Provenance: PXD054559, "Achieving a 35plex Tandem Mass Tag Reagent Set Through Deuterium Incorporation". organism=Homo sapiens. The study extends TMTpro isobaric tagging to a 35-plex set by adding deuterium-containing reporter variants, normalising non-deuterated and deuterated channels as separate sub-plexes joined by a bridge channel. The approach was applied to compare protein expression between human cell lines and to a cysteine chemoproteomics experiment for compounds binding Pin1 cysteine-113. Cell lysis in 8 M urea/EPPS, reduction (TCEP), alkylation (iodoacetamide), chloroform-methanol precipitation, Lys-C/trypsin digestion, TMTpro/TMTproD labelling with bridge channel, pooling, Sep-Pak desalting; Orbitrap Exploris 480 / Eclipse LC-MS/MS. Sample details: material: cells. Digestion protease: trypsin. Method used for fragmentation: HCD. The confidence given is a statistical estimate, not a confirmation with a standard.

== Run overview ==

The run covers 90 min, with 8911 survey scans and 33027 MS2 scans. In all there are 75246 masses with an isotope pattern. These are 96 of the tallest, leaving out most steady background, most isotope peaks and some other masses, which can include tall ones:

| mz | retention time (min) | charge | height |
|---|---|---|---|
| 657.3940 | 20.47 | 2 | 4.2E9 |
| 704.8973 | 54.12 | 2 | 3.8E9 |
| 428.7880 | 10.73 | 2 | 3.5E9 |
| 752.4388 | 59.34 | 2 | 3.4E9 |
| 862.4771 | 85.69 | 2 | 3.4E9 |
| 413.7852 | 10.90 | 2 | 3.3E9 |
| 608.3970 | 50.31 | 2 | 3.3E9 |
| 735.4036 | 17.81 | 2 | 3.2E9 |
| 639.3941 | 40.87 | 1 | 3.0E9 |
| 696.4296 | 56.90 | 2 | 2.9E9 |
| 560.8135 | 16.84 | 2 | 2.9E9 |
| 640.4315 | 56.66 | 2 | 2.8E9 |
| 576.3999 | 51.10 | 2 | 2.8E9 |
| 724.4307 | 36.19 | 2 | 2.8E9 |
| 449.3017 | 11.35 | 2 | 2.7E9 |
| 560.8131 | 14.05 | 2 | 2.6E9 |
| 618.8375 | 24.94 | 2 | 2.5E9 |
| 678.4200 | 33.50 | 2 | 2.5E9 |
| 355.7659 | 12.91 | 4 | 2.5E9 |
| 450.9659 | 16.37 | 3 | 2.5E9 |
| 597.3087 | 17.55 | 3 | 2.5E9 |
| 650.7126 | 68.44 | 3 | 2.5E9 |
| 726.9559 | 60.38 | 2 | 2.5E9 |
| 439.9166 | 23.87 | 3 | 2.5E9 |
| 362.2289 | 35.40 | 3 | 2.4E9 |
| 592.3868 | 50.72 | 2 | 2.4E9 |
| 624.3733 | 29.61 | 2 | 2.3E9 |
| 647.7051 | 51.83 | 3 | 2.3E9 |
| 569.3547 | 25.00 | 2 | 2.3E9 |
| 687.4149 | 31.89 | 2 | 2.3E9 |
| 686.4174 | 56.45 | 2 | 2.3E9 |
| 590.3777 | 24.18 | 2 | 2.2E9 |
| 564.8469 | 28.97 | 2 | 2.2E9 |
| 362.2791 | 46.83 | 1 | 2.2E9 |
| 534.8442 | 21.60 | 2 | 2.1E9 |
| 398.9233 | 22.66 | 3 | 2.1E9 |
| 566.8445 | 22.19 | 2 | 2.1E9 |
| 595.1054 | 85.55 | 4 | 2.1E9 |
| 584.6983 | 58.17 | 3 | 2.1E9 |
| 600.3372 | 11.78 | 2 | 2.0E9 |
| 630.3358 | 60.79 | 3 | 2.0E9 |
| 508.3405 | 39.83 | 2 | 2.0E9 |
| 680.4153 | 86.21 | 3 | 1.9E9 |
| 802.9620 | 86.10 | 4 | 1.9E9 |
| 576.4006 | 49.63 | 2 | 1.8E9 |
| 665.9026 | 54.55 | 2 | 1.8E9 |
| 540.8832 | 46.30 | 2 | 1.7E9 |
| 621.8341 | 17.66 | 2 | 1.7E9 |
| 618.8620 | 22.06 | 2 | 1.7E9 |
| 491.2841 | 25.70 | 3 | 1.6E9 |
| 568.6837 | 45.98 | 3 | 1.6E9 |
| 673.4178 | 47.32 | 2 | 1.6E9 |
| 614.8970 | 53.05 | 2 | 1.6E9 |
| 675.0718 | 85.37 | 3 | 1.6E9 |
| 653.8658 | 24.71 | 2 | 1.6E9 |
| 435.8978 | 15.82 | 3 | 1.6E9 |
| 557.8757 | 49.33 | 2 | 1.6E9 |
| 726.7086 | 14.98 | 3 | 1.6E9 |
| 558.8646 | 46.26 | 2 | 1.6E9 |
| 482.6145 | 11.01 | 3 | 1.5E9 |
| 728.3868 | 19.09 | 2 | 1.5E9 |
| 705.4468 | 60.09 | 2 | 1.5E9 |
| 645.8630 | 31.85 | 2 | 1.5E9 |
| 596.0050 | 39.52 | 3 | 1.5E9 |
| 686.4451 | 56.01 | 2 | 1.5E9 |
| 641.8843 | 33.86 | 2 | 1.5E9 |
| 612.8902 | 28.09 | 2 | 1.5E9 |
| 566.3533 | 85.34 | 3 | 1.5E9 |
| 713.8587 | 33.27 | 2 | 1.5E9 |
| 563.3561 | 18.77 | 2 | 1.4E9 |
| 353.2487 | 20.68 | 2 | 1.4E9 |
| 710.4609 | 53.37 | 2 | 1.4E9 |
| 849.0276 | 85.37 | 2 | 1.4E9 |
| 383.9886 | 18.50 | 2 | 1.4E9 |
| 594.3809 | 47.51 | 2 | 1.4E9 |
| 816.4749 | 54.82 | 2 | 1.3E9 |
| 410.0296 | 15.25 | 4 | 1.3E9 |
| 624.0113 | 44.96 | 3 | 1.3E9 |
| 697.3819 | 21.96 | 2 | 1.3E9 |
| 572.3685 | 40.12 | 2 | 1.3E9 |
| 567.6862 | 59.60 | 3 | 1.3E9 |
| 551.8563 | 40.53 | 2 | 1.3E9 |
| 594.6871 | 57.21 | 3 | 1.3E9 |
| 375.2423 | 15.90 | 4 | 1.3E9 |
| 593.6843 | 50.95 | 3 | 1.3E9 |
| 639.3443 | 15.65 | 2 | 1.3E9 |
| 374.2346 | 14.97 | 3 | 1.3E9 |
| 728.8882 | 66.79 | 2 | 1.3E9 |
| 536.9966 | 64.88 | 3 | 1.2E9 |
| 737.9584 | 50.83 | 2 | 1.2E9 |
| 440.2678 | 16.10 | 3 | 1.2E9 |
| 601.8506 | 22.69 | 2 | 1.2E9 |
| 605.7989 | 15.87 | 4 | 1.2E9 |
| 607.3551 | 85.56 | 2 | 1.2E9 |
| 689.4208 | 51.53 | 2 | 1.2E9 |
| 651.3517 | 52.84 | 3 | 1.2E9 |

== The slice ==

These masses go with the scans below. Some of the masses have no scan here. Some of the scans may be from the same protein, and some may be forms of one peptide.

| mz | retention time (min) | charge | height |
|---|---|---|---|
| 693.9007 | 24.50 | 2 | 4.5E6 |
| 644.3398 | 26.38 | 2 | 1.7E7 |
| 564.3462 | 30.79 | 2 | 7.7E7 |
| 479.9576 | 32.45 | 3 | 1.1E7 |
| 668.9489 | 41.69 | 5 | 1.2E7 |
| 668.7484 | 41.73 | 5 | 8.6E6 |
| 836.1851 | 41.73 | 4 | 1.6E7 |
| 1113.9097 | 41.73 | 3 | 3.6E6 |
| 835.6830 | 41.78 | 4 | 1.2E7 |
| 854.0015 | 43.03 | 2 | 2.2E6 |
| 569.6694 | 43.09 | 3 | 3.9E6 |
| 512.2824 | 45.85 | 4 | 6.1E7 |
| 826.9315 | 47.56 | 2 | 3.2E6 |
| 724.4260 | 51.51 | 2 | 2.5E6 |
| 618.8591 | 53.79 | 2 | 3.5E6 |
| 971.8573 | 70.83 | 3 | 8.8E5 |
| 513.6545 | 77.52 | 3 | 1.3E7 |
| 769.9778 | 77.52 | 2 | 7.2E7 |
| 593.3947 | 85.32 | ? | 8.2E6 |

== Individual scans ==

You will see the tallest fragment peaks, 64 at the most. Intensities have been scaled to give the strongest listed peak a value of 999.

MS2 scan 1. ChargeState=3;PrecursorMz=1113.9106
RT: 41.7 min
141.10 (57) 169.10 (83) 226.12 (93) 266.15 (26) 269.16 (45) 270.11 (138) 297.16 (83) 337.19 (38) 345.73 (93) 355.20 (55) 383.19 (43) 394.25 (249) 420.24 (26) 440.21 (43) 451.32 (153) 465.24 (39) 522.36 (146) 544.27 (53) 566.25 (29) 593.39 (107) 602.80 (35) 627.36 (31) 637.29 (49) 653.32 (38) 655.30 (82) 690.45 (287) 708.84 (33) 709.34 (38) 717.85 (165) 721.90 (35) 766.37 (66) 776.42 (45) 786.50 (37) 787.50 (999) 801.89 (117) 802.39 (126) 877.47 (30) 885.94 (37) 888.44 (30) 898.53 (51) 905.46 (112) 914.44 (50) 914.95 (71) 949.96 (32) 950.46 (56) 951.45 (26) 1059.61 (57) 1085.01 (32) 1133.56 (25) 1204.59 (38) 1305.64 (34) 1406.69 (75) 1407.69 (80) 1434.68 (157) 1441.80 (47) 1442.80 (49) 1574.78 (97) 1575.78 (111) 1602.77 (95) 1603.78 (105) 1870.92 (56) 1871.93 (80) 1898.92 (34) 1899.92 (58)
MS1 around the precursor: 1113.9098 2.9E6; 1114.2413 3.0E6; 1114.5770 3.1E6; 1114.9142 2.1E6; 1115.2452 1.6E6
Best match: [+304.2071]-DRAEEPMATEPAPAGAPGDLGSQPPAAK[+304.2071] - 99%
Source protein: Clustered mitochondria protein homolog (CLUH, O75153)
Ion assignments: 451.32 (y1); 522.36 (y2); 593.39 (y3); 690.45 (y4); 345.73 (y4++); 787.50 (y5); 394.25 (y5++); 1059.61 (y8); 1441.80 (y12); 420.24 (b1); 776.42 (b4); 905.46 (b5); 1133.56 (b7); 1204.59 (b8); 602.80 (b8++); 1305.64 (b9); 653.32 (b9++); 1434.68 (b10); 717.85 (b10++); 766.37 (b11++); 1602.77 (b12); 801.89 (b12++); 885.94 (b14++); 914.44 (b15++); 1898.92 (b16); 949.96 (b16++); 898.53 (y6-NH3); 888.44 (b5-NH3); 708.84 (b10-H2O++); 877.47 (a5); 1406.69 (a10); 1574.78 (a12); 1870.92 (a16); 141.10 (internal PA-CO); 169.10 (internal PA); 226.12 (internal QP); 266.15 (internal PAP); 270.11 (internal PGD); 297.16 (internal APAG); 337.19 (internal PAPA); 383.19 (internal PGDL); 440.21 (internal PGDLG); 465.24 (internal PAPAGA); 709.34 (b10-H2O++ iso1); 802.39 (b12++ iso1); 914.95 (b15++ iso1); 950.46 (b16++ iso1); 1407.69 (a10 iso1); 1442.80 (y12 iso1); 1575.78 (a12 iso1); 1603.78 (b12 iso1); 1871.93 (a16 iso1); 1899.92 (b16 iso1)

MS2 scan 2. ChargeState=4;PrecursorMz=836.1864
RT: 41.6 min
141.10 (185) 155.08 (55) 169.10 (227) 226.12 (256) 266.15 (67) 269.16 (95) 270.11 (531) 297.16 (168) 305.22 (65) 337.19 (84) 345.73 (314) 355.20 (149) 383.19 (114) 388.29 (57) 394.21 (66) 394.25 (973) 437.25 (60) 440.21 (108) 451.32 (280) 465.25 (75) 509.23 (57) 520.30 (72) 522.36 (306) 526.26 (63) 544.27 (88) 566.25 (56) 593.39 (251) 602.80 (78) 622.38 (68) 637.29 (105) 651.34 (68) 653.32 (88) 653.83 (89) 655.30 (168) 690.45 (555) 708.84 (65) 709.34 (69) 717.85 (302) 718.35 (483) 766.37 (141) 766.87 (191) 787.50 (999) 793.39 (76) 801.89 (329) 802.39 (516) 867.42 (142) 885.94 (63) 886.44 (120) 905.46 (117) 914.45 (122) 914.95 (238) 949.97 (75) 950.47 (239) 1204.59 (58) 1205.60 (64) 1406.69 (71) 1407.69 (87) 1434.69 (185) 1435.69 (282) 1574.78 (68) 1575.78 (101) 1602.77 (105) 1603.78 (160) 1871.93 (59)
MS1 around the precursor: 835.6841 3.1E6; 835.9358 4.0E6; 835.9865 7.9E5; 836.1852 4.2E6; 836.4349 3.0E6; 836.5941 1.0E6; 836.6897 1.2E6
Best match: [+304.2071]-DRAEEPMATEPAPAGAPGDLGSQPPAAK[+304.2071] isolated at M+2 - 98%
Source protein: Clustered mitochondria protein homolog (CLUH, O75153)
Ion assignments: 451.32 (y1); 522.36 (y2); 593.39 (y3); 690.45 (y4); 345.73 (y4++); 787.50 (y5); 394.25 (y5++); 905.46 (b5); 1204.59 (b8); 602.80 (b8++); 653.32 (b9++); 1434.69 (b10); 717.85 (b10++); 766.37 (b11++); 1602.77 (b12); 801.89 (b12++); 885.94 (b14++); 914.45 (b15++); 949.97 (b16++); 708.84 (b10-H2O++); 1406.69 (a10); 1574.78 (a12); 141.10 (internal PA-CO); 155.08 (internal PG); 169.10 (internal PA); 226.12 (internal QP); 266.15 (internal PAP); 270.11 (internal PGD); 297.16 (internal APAG); 337.19 (internal PAPA); 383.19 (internal PGDL); 394.21 (internal QPPA); 440.21 (internal PGDLG); 465.25 (internal PAPAGA); 305.22 (tag ion); 653.83 (b9++ iso1); 709.34 (b10-H2O++ iso1); 718.35 (b10++ iso1); 766.87 (b11++ iso1); 802.39 (b12++ iso1); 886.44 (b14++ iso1); 914.95 (b15++ iso1); 950.47 (b16++ iso1); 1205.60 (b8 iso1); 1407.69 (a10 iso1); 1435.69 (b10 iso1); 1575.78 (a12 iso1); 1603.78 (b12 iso1)

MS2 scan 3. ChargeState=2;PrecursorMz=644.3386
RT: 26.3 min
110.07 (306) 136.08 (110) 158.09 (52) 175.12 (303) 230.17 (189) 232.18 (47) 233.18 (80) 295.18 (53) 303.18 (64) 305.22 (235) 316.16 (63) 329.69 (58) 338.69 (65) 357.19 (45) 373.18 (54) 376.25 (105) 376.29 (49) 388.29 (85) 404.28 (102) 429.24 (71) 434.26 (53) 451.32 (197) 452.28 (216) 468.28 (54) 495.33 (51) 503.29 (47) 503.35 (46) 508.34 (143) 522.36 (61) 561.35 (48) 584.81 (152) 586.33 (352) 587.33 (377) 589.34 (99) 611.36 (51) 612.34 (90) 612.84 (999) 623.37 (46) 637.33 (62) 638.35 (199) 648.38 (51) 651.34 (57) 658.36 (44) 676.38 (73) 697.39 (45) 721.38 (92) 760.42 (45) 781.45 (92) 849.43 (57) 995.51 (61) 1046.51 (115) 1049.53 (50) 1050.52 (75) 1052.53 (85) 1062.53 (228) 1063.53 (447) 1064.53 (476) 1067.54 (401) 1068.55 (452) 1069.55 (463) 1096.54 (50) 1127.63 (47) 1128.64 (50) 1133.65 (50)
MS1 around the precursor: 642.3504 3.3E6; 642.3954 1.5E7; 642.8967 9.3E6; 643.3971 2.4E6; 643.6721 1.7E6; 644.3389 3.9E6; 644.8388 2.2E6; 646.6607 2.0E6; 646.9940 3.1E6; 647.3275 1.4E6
Best match: [+304.2071]-AFDM[+15.9949]ISQR - 90%
Source protein: PDZ domain-containing protein GIPC1 (GIPC1, O14908)
Ion assignments: 175.12 (y1); 303.18 (y2); 503.29 (y4); 376.25 (b1); 638.35 (b3); 158.09 (y1-NH3); 373.18 (y3-NH3); 586.33 (y5-CH4SO); 721.38 (b4-CH4SO); 495.33 (a2); 612.34 (p-CH4SO++); 305.22 (tag ion)

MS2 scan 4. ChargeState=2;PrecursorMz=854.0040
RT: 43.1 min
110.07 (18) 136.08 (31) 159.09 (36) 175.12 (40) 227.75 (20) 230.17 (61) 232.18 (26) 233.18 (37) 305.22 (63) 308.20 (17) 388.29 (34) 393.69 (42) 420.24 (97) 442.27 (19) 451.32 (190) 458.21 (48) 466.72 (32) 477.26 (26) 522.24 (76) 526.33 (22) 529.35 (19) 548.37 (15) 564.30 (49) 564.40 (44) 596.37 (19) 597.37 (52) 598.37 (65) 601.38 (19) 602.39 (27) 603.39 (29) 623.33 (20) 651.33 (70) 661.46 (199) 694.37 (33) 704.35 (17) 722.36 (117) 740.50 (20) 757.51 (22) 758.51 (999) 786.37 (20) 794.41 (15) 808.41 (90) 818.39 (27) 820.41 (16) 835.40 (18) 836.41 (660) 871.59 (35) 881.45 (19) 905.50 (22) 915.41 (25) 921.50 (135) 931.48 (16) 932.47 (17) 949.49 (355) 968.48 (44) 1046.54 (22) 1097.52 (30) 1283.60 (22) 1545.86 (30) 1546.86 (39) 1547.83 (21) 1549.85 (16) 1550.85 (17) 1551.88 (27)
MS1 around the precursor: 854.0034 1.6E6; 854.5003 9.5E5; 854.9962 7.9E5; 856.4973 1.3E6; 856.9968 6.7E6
Best match: [+304.2071]-N[+0.9840]GSSANIPPLK[+304.2071] - 99%
Source protein: Clustered mitochondria protein homolog (CLUH, O75153)
Ion assignments: 451.32 (y1); 564.40 (y2); 661.46 (y3); 758.51 (y4); 871.59 (y5); 420.24 (b1); 477.26 (b2); 564.30 (b3); 651.33 (b4); 722.36 (b5); 836.41 (b6); 949.49 (b7); 1046.54 (b8); 740.50 (y4-H2O); 704.35 (b5-H2O); 818.39 (b6-H2O); 931.48 (b7-H2O); 932.47 (b7-NH3); 623.33 (a4); 694.37 (a5); 808.41 (a6); 921.50 (a7); 308.20 (internal IPP); 305.22 (tag ion)

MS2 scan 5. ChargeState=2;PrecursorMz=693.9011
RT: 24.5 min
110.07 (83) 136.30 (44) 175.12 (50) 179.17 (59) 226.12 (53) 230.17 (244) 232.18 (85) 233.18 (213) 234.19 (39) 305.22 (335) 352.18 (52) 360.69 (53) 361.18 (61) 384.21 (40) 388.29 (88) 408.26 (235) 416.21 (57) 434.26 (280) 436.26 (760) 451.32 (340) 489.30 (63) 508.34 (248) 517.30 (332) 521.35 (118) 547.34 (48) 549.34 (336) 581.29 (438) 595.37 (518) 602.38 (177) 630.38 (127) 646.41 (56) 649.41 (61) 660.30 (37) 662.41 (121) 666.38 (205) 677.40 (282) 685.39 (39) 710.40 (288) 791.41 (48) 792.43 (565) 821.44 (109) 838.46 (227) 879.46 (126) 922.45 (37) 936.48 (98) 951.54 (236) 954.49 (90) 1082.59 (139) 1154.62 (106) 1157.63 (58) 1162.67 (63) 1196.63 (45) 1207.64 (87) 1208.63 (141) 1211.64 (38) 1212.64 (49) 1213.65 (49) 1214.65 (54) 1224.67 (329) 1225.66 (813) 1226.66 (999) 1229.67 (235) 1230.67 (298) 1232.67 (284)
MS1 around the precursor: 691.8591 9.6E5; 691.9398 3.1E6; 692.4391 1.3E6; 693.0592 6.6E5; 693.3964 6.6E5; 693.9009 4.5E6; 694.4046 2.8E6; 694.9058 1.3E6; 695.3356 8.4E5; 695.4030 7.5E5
Best match: [+304.2071]-MIQDSGK[+304.2071] - 99%
Source protein: Dedicator of cytokinesis protein 9 (DOCK9, Q9BZ29)
Ion assignments: 451.32 (y1); 508.34 (y2); 595.37 (y3); 710.40 (y4); 838.46 (y5); 951.54 (y6); 436.26 (b1); 549.34 (b2); 677.40 (b3); 792.43 (b4); 879.46 (b5); 936.48 (b6); 821.44 (y5-NH3); 408.26 (a1); 521.35 (a2); 649.41 (a3); 685.39 (p-NH3++); 305.22 (tag ion)

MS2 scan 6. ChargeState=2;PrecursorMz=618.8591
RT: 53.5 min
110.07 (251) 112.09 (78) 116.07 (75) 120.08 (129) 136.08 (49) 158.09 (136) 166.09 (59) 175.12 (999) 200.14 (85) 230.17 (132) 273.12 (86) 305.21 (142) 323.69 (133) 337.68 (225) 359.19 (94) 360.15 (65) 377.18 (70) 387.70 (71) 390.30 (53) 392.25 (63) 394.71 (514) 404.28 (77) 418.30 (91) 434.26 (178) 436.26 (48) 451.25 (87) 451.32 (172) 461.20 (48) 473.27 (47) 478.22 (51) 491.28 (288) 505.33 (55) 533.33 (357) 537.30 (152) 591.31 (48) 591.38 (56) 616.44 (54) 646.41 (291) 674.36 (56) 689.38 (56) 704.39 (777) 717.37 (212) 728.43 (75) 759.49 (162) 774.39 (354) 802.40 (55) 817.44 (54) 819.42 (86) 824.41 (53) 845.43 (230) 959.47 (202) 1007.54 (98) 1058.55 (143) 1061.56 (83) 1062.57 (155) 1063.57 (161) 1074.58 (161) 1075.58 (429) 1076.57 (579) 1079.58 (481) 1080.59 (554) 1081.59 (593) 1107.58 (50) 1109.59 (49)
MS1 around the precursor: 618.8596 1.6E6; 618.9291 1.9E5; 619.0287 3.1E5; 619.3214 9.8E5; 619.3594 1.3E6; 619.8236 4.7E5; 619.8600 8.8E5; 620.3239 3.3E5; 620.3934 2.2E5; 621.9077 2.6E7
Best match: [+304.2071]-LDLLTSDR - 99%
Source protein: Enkurin domain-containing protein 1 (ENKD1, Q9H0I2)
Ion assignments: 175.12 (y1); 377.18 (y3); 478.22 (y4); 591.31 (y5); 704.39 (y6); 819.42 (y7); 418.30 (b1); 533.33 (b2); 646.41 (b3); 759.49 (b4); 158.09 (y1-NH3); 273.12 (y2-NH3); 360.15 (y3-NH3); 461.20 (y4-NH3); 802.40 (y7-NH3); 390.30 (a1); 505.33 (a2); 112.09 (immonium R-NH3); 305.21 (tag ion)

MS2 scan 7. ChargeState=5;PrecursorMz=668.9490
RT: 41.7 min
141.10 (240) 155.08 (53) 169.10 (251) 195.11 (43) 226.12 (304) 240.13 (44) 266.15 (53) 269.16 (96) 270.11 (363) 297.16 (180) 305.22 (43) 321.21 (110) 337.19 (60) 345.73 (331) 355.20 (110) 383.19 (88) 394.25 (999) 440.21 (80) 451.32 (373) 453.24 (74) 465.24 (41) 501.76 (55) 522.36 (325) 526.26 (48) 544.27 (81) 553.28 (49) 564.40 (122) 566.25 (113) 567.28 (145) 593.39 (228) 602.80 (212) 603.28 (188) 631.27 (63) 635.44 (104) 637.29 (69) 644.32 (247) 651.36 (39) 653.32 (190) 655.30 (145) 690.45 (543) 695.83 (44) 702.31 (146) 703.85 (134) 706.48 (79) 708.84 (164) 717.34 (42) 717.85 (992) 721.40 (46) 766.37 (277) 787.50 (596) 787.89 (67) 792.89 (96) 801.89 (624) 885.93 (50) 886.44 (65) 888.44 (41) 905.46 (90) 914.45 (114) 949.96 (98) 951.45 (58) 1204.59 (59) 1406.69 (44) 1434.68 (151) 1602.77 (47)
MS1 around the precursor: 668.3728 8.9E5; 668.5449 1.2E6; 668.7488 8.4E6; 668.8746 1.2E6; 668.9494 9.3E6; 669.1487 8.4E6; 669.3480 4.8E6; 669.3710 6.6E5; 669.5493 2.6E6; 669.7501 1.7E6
Best match: [+304.2071]-DRAEEPMATEPAPAGAPGDLGSQPPAAK[+304.2071] isolated at M+1 - 99%
Source protein: Clustered mitochondria protein homolog (CLUH, O75153)
Ion assignments: 451.32 (y1); 522.36 (y2); 593.39 (y3); 690.45 (y4); 345.73 (y4++); 787.50 (y5); 394.25 (y5++); 721.40 (y12++); 905.46 (b5); 453.24 (b5++); 501.76 (b6++); 567.28 (b7++); 1204.59 (b8); 602.80 (b8++); 653.32 (b9++); 1434.68 (b10); 717.85 (b10++); 766.37 (b11++); 1602.77 (b12); 801.89 (b12++); 885.93 (b14++); 914.45 (b15++); 949.96 (b16++); 888.44 (b5-NH3); 644.32 (b9-H2O++); 708.84 (b10-H2O++); 792.89 (b12-H2O++); 1406.69 (a10); 141.10 (internal PA-CO); 155.08 (internal PG); 169.10 (internal PA); 195.11 (internal PP); 226.12 (internal QP); 240.13 (internal APA); 266.15 (internal PAP); 270.11 (internal PGD); 297.16 (internal APAG); 337.19 (internal PAPA); 383.19 (internal PGDL); 440.21 (internal PGDLG); 465.24 (internal PAPAGA); 305.22 (tag ion); 886.44 (b14++ iso1)

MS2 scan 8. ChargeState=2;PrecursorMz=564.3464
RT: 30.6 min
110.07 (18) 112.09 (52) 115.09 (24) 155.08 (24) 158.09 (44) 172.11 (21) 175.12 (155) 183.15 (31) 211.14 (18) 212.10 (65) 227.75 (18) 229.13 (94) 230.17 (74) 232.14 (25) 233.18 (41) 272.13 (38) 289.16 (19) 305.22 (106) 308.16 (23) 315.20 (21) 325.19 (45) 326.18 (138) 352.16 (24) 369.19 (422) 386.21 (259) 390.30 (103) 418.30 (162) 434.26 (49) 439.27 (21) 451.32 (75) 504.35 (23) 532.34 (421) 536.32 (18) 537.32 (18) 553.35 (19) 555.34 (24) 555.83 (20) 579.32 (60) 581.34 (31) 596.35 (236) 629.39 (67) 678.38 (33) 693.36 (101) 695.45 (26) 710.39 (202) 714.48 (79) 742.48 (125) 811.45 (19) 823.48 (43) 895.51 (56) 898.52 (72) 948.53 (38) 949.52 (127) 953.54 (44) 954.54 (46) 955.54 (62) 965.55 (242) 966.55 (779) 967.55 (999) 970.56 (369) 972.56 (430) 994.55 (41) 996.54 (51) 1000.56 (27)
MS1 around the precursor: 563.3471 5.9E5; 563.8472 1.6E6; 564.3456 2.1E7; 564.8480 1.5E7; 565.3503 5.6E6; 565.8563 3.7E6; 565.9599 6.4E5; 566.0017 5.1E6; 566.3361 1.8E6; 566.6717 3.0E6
Best match: [+304.2071]-INPLPGGR - 99%
Source protein: Cell cycle and apoptosis regulator protein 2 (CCAR2, Q8N163)
Ion assignments: 175.12 (y1); 232.14 (y2); 289.16 (y3); 386.21 (y4); 596.35 (y6); 710.39 (y7); 418.30 (b1); 532.34 (b2); 629.39 (b3); 742.48 (b4); 158.09 (y1-NH3); 272.13 (y3-NH3); 369.19 (y4-NH3); 579.32 (y6-NH3); 693.36 (y7-NH3); 390.30 (a1); 504.35 (a2); 714.48 (a4); 555.34 (p-H2O++); 555.83 (p-NH3++); 212.10 (internal PGG); 325.19 (internal NPL); 112.09 (immonium R-NH3); 305.22 (tag ion)

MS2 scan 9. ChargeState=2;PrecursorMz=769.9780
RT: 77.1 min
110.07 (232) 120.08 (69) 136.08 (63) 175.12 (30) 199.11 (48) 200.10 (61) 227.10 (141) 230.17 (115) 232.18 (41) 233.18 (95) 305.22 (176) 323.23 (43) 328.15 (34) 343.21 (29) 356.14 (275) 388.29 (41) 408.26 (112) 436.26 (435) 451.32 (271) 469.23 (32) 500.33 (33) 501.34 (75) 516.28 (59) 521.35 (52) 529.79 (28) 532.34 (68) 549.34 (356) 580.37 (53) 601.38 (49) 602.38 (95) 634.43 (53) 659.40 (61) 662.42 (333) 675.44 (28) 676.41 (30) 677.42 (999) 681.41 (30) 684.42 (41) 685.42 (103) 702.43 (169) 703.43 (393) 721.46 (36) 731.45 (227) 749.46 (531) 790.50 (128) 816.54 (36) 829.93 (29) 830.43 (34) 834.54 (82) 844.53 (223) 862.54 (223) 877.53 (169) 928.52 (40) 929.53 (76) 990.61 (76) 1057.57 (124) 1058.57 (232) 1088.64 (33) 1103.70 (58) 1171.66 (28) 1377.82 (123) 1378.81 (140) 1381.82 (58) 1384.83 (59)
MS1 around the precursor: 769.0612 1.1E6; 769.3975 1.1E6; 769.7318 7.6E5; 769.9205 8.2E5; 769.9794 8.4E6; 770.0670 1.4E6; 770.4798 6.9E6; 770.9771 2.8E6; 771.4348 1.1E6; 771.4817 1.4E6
Best match: [+304.2071]-MLLSLPEK[+304.2071] - 99%
Source protein: Cell cycle and apoptosis regulator protein 2 (CCAR2, Q8N163)
Ion assignments: 451.32 (y1); 580.37 (y2); 677.42 (y3); 790.50 (y4); 877.53 (y5); 990.61 (y6); 1103.70 (y7); 436.26 (b1); 549.34 (b2); 662.42 (b3); 749.46 (b4); 862.54 (b5); 1088.64 (b7); 659.40 (y3-H2O); 731.45 (b4-H2O); 844.53 (b5-H2O); 408.26 (a1); 521.35 (a2); 634.43 (a3); 721.46 (a4); 834.54 (a5); 199.11 (internal PE-CO); 227.10 (internal PE); 305.22 (tag ion)

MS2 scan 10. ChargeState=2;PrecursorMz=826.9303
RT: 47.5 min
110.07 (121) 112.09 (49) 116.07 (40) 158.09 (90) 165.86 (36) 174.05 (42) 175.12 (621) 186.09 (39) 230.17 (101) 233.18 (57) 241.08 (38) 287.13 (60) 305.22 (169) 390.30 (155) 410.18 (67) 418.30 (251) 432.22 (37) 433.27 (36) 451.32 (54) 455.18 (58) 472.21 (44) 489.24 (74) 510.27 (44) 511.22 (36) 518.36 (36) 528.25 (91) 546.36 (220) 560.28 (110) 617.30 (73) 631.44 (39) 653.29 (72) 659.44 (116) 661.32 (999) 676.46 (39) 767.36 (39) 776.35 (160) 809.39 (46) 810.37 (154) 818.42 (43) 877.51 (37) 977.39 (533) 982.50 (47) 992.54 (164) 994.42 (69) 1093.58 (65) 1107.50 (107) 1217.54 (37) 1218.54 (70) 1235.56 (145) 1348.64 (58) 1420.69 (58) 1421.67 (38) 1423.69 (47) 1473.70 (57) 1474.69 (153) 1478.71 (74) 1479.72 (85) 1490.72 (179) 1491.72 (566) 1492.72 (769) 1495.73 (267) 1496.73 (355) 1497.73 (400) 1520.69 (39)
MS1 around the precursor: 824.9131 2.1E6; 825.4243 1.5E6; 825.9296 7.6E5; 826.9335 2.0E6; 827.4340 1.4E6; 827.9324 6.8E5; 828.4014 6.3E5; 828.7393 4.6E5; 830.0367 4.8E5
Best match: [+304.2071]-LQIW[+31.9898]DTAGQER - 55%; else [+304.2071]-LQLW[+31.9898]DTAGQER - 25%
Source protein: Ras-related protein Rab-1A (RAB1A, P62820) (or a close relative), if the peptide is right
Ion assignments (top candidate): 175.12 (y1); 432.22 (y3); 489.24 (y4); 560.28 (y5); 661.32 (y6); 776.35 (y7); 994.42 (y8); 1107.50 (y9); 1235.56 (y10); 418.30 (b1); 546.36 (b2); 659.44 (b3); 877.51 (b4); 992.54 (b5); 1093.58 (b6); 158.09 (y1-NH3); 287.13 (y2-NH3); 472.21 (y4-NH3); 977.39 (y8-NH3); 1217.54 (y10-H2O); 1218.54 (y10-NH3); 390.30 (a1); 518.36 (a2); 631.44 (a3); 818.42 (p-NH3++); 186.09 (internal GQ); 112.09 (immonium R-NH3); 305.22 (tag ion)

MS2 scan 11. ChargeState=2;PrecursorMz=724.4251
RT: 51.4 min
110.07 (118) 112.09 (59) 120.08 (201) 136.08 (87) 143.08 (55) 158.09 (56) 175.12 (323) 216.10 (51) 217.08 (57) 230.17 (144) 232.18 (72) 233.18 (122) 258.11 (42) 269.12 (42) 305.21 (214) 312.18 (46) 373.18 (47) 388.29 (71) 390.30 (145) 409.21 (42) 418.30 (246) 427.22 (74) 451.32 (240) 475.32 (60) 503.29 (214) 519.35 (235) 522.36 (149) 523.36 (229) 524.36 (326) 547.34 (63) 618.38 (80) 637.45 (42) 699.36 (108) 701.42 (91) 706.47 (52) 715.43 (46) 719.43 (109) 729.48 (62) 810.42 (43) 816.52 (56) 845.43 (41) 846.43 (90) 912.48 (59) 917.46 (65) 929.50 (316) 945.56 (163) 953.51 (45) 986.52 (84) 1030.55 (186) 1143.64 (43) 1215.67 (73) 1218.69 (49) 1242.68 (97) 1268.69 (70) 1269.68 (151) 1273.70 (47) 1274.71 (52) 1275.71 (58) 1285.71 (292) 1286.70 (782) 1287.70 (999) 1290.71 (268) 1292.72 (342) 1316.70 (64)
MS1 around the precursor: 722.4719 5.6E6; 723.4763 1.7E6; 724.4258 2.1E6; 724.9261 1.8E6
Best match: [+304.2071]-LTPLSEISQR - 99%
Source protein: Dedicator of cytokinesis protein 9 (DOCK9, Q9BZ29)
Ion assignments: 175.12 (y1); 503.29 (y4); 929.50 (y8); 1030.55 (y9); 418.30 (b1); 519.35 (b2); 729.48 (b4); 816.52 (b5); 945.56 (b6); 158.09 (y1-NH3); 373.18 (y3-NH3); 912.48 (y8-NH3); 390.30 (a1); 715.43 (p-H2O++); 427.22 (internal PLSE); 112.09 (immonium R-NH3); 305.21 (tag ion)

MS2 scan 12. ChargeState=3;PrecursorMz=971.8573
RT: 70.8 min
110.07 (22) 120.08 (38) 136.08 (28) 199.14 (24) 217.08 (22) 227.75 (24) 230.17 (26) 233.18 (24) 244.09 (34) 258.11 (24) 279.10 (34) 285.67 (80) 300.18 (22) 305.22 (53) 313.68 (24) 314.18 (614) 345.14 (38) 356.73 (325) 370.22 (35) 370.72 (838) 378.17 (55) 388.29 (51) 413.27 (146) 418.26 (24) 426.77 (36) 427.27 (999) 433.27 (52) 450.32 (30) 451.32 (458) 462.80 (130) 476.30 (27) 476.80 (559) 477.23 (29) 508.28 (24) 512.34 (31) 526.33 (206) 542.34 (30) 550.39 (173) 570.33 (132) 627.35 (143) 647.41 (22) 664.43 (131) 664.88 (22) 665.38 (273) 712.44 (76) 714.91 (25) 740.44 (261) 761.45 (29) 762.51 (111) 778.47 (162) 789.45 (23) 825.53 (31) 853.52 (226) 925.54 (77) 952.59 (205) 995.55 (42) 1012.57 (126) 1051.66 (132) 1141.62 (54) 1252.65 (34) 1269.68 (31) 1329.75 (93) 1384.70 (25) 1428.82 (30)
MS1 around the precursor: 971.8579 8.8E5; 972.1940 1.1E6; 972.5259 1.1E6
Best match: [+304.2071]-GAHGIIVVYDVTDQESFNNVK[+304.2071] - 99%
Source protein: Ras-related protein Rab-1A (RAB1A, P62820)
Ion assignments: 451.32 (y1); 550.39 (y2); 664.43 (y3); 778.47 (y4); 925.54 (y5); 1012.57 (y6); 1141.62 (y7); 1269.68 (y8); 1384.70 (y9); 433.27 (b2); 570.33 (b3); 285.67 (b3++); 627.35 (b4); 314.18 (b4++); 740.44 (b5); 370.72 (b5++); 853.52 (b6); 427.27 (b6++); 952.59 (b7); 476.80 (b7++); 1051.66 (b8); 526.33 (b8++); 1329.75 (b10); 665.38 (b10++); 1428.82 (b11); 714.91 (b11++); 647.41 (y3-NH3); 761.45 (y4-NH3); 995.55 (y6-NH3); 1252.65 (y8-NH3); 418.26 (b6-H2O++); 542.34 (a3); 712.44 (a5); 825.53 (a6); 199.14 (internal VV); 217.08 (internal TD); 244.09 (internal DQ); 258.11 (internal QE); 279.10 (internal YD); 345.14 (internal TDQ); 378.17 (internal VYD); 477.23 (internal VVYD); 110.07 (immonium H); 120.08 (immonium F); 136.08 (immonium Y); 305.22 (tag ion)

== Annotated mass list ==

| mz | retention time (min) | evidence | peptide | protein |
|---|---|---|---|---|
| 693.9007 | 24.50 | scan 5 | [+304.2071]-MIQDSGK[+304.2071] | DOCK9 |
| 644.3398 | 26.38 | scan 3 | [+304.2071]-AFDM[+15.9949]ISQR | GIPC1 |
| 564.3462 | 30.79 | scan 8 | [+304.2071]-INPLPGGR | CCAR2 |
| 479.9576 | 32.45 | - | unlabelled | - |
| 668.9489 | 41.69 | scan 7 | [+304.2071]-DRAEEPMATEPAPAGAPGDLGSQPPAAK[+304.2071] isolated at M+1 | CLUH |
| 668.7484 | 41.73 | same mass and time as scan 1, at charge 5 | [+304.2071]-DRAEEPMATEPAPAGAPGDLGSQPPAAK[+304.2071] | CLUH |
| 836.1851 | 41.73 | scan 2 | [+304.2071]-DRAEEPMATEPAPAGAPGDLGSQPPAAK[+304.2071] isolated at M+2 | CLUH |
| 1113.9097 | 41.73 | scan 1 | [+304.2071]-DRAEEPMATEPAPAGAPGDLGSQPPAAK[+304.2071] | CLUH |
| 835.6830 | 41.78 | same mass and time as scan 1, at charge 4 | [+304.2071]-DRAEEPMATEPAPAGAPGDLGSQPPAAK[+304.2071] | CLUH |
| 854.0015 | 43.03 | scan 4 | [+304.2071]-N[+0.9840]GSSANIPPLK[+304.2071] | CLUH |
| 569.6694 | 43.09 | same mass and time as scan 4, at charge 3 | [+304.2071]-N[+0.9840]GSSANIPPLK[+304.2071] | CLUH |
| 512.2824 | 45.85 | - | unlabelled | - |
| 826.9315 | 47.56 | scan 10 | [+304.2071]-LQIW[+31.9898]DTAGQER (uncertain) | RAB1A (or a close relative), if the peptide is right |
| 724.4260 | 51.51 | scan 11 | [+304.2071]-LTPLSEISQR | DOCK9 |
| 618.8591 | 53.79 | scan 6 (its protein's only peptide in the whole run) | [+304.2071]-LDLLTSDR | ENKD1 (rests on one peptide) |
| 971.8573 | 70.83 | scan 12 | [+304.2071]-GAHGIIVVYDVTDQESFNNVK[+304.2071] | RAB1A |
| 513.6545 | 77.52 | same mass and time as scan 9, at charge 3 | [+304.2071]-MLLSLPEK[+304.2071] | CCAR2 |
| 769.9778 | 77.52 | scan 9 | [+304.2071]-MLLSLPEK[+304.2071] | CCAR2 |
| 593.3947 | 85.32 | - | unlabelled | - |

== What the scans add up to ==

- Scans 1, 2, 4 and 7: 2 peptides of Clustered mitochondria protein homolog (CLUH, O75153). These scans cover residues 1214-1224 and 1274-1301 of its 1309 residues.
- Scans 5 and 11: 2 peptides of Dedicator of cytokinesis protein 9 (DOCK9, Q9BZ29). These scans cover residues 1822-1831 and 1847-1853 of its 2069 residues.
- Scans 8 and 9: 2 peptides of Cell cycle and apoptosis regulator protein 2 (CCAR2, Q8N163). These scans cover residues 9-16 and 559-566 of its 923 residues.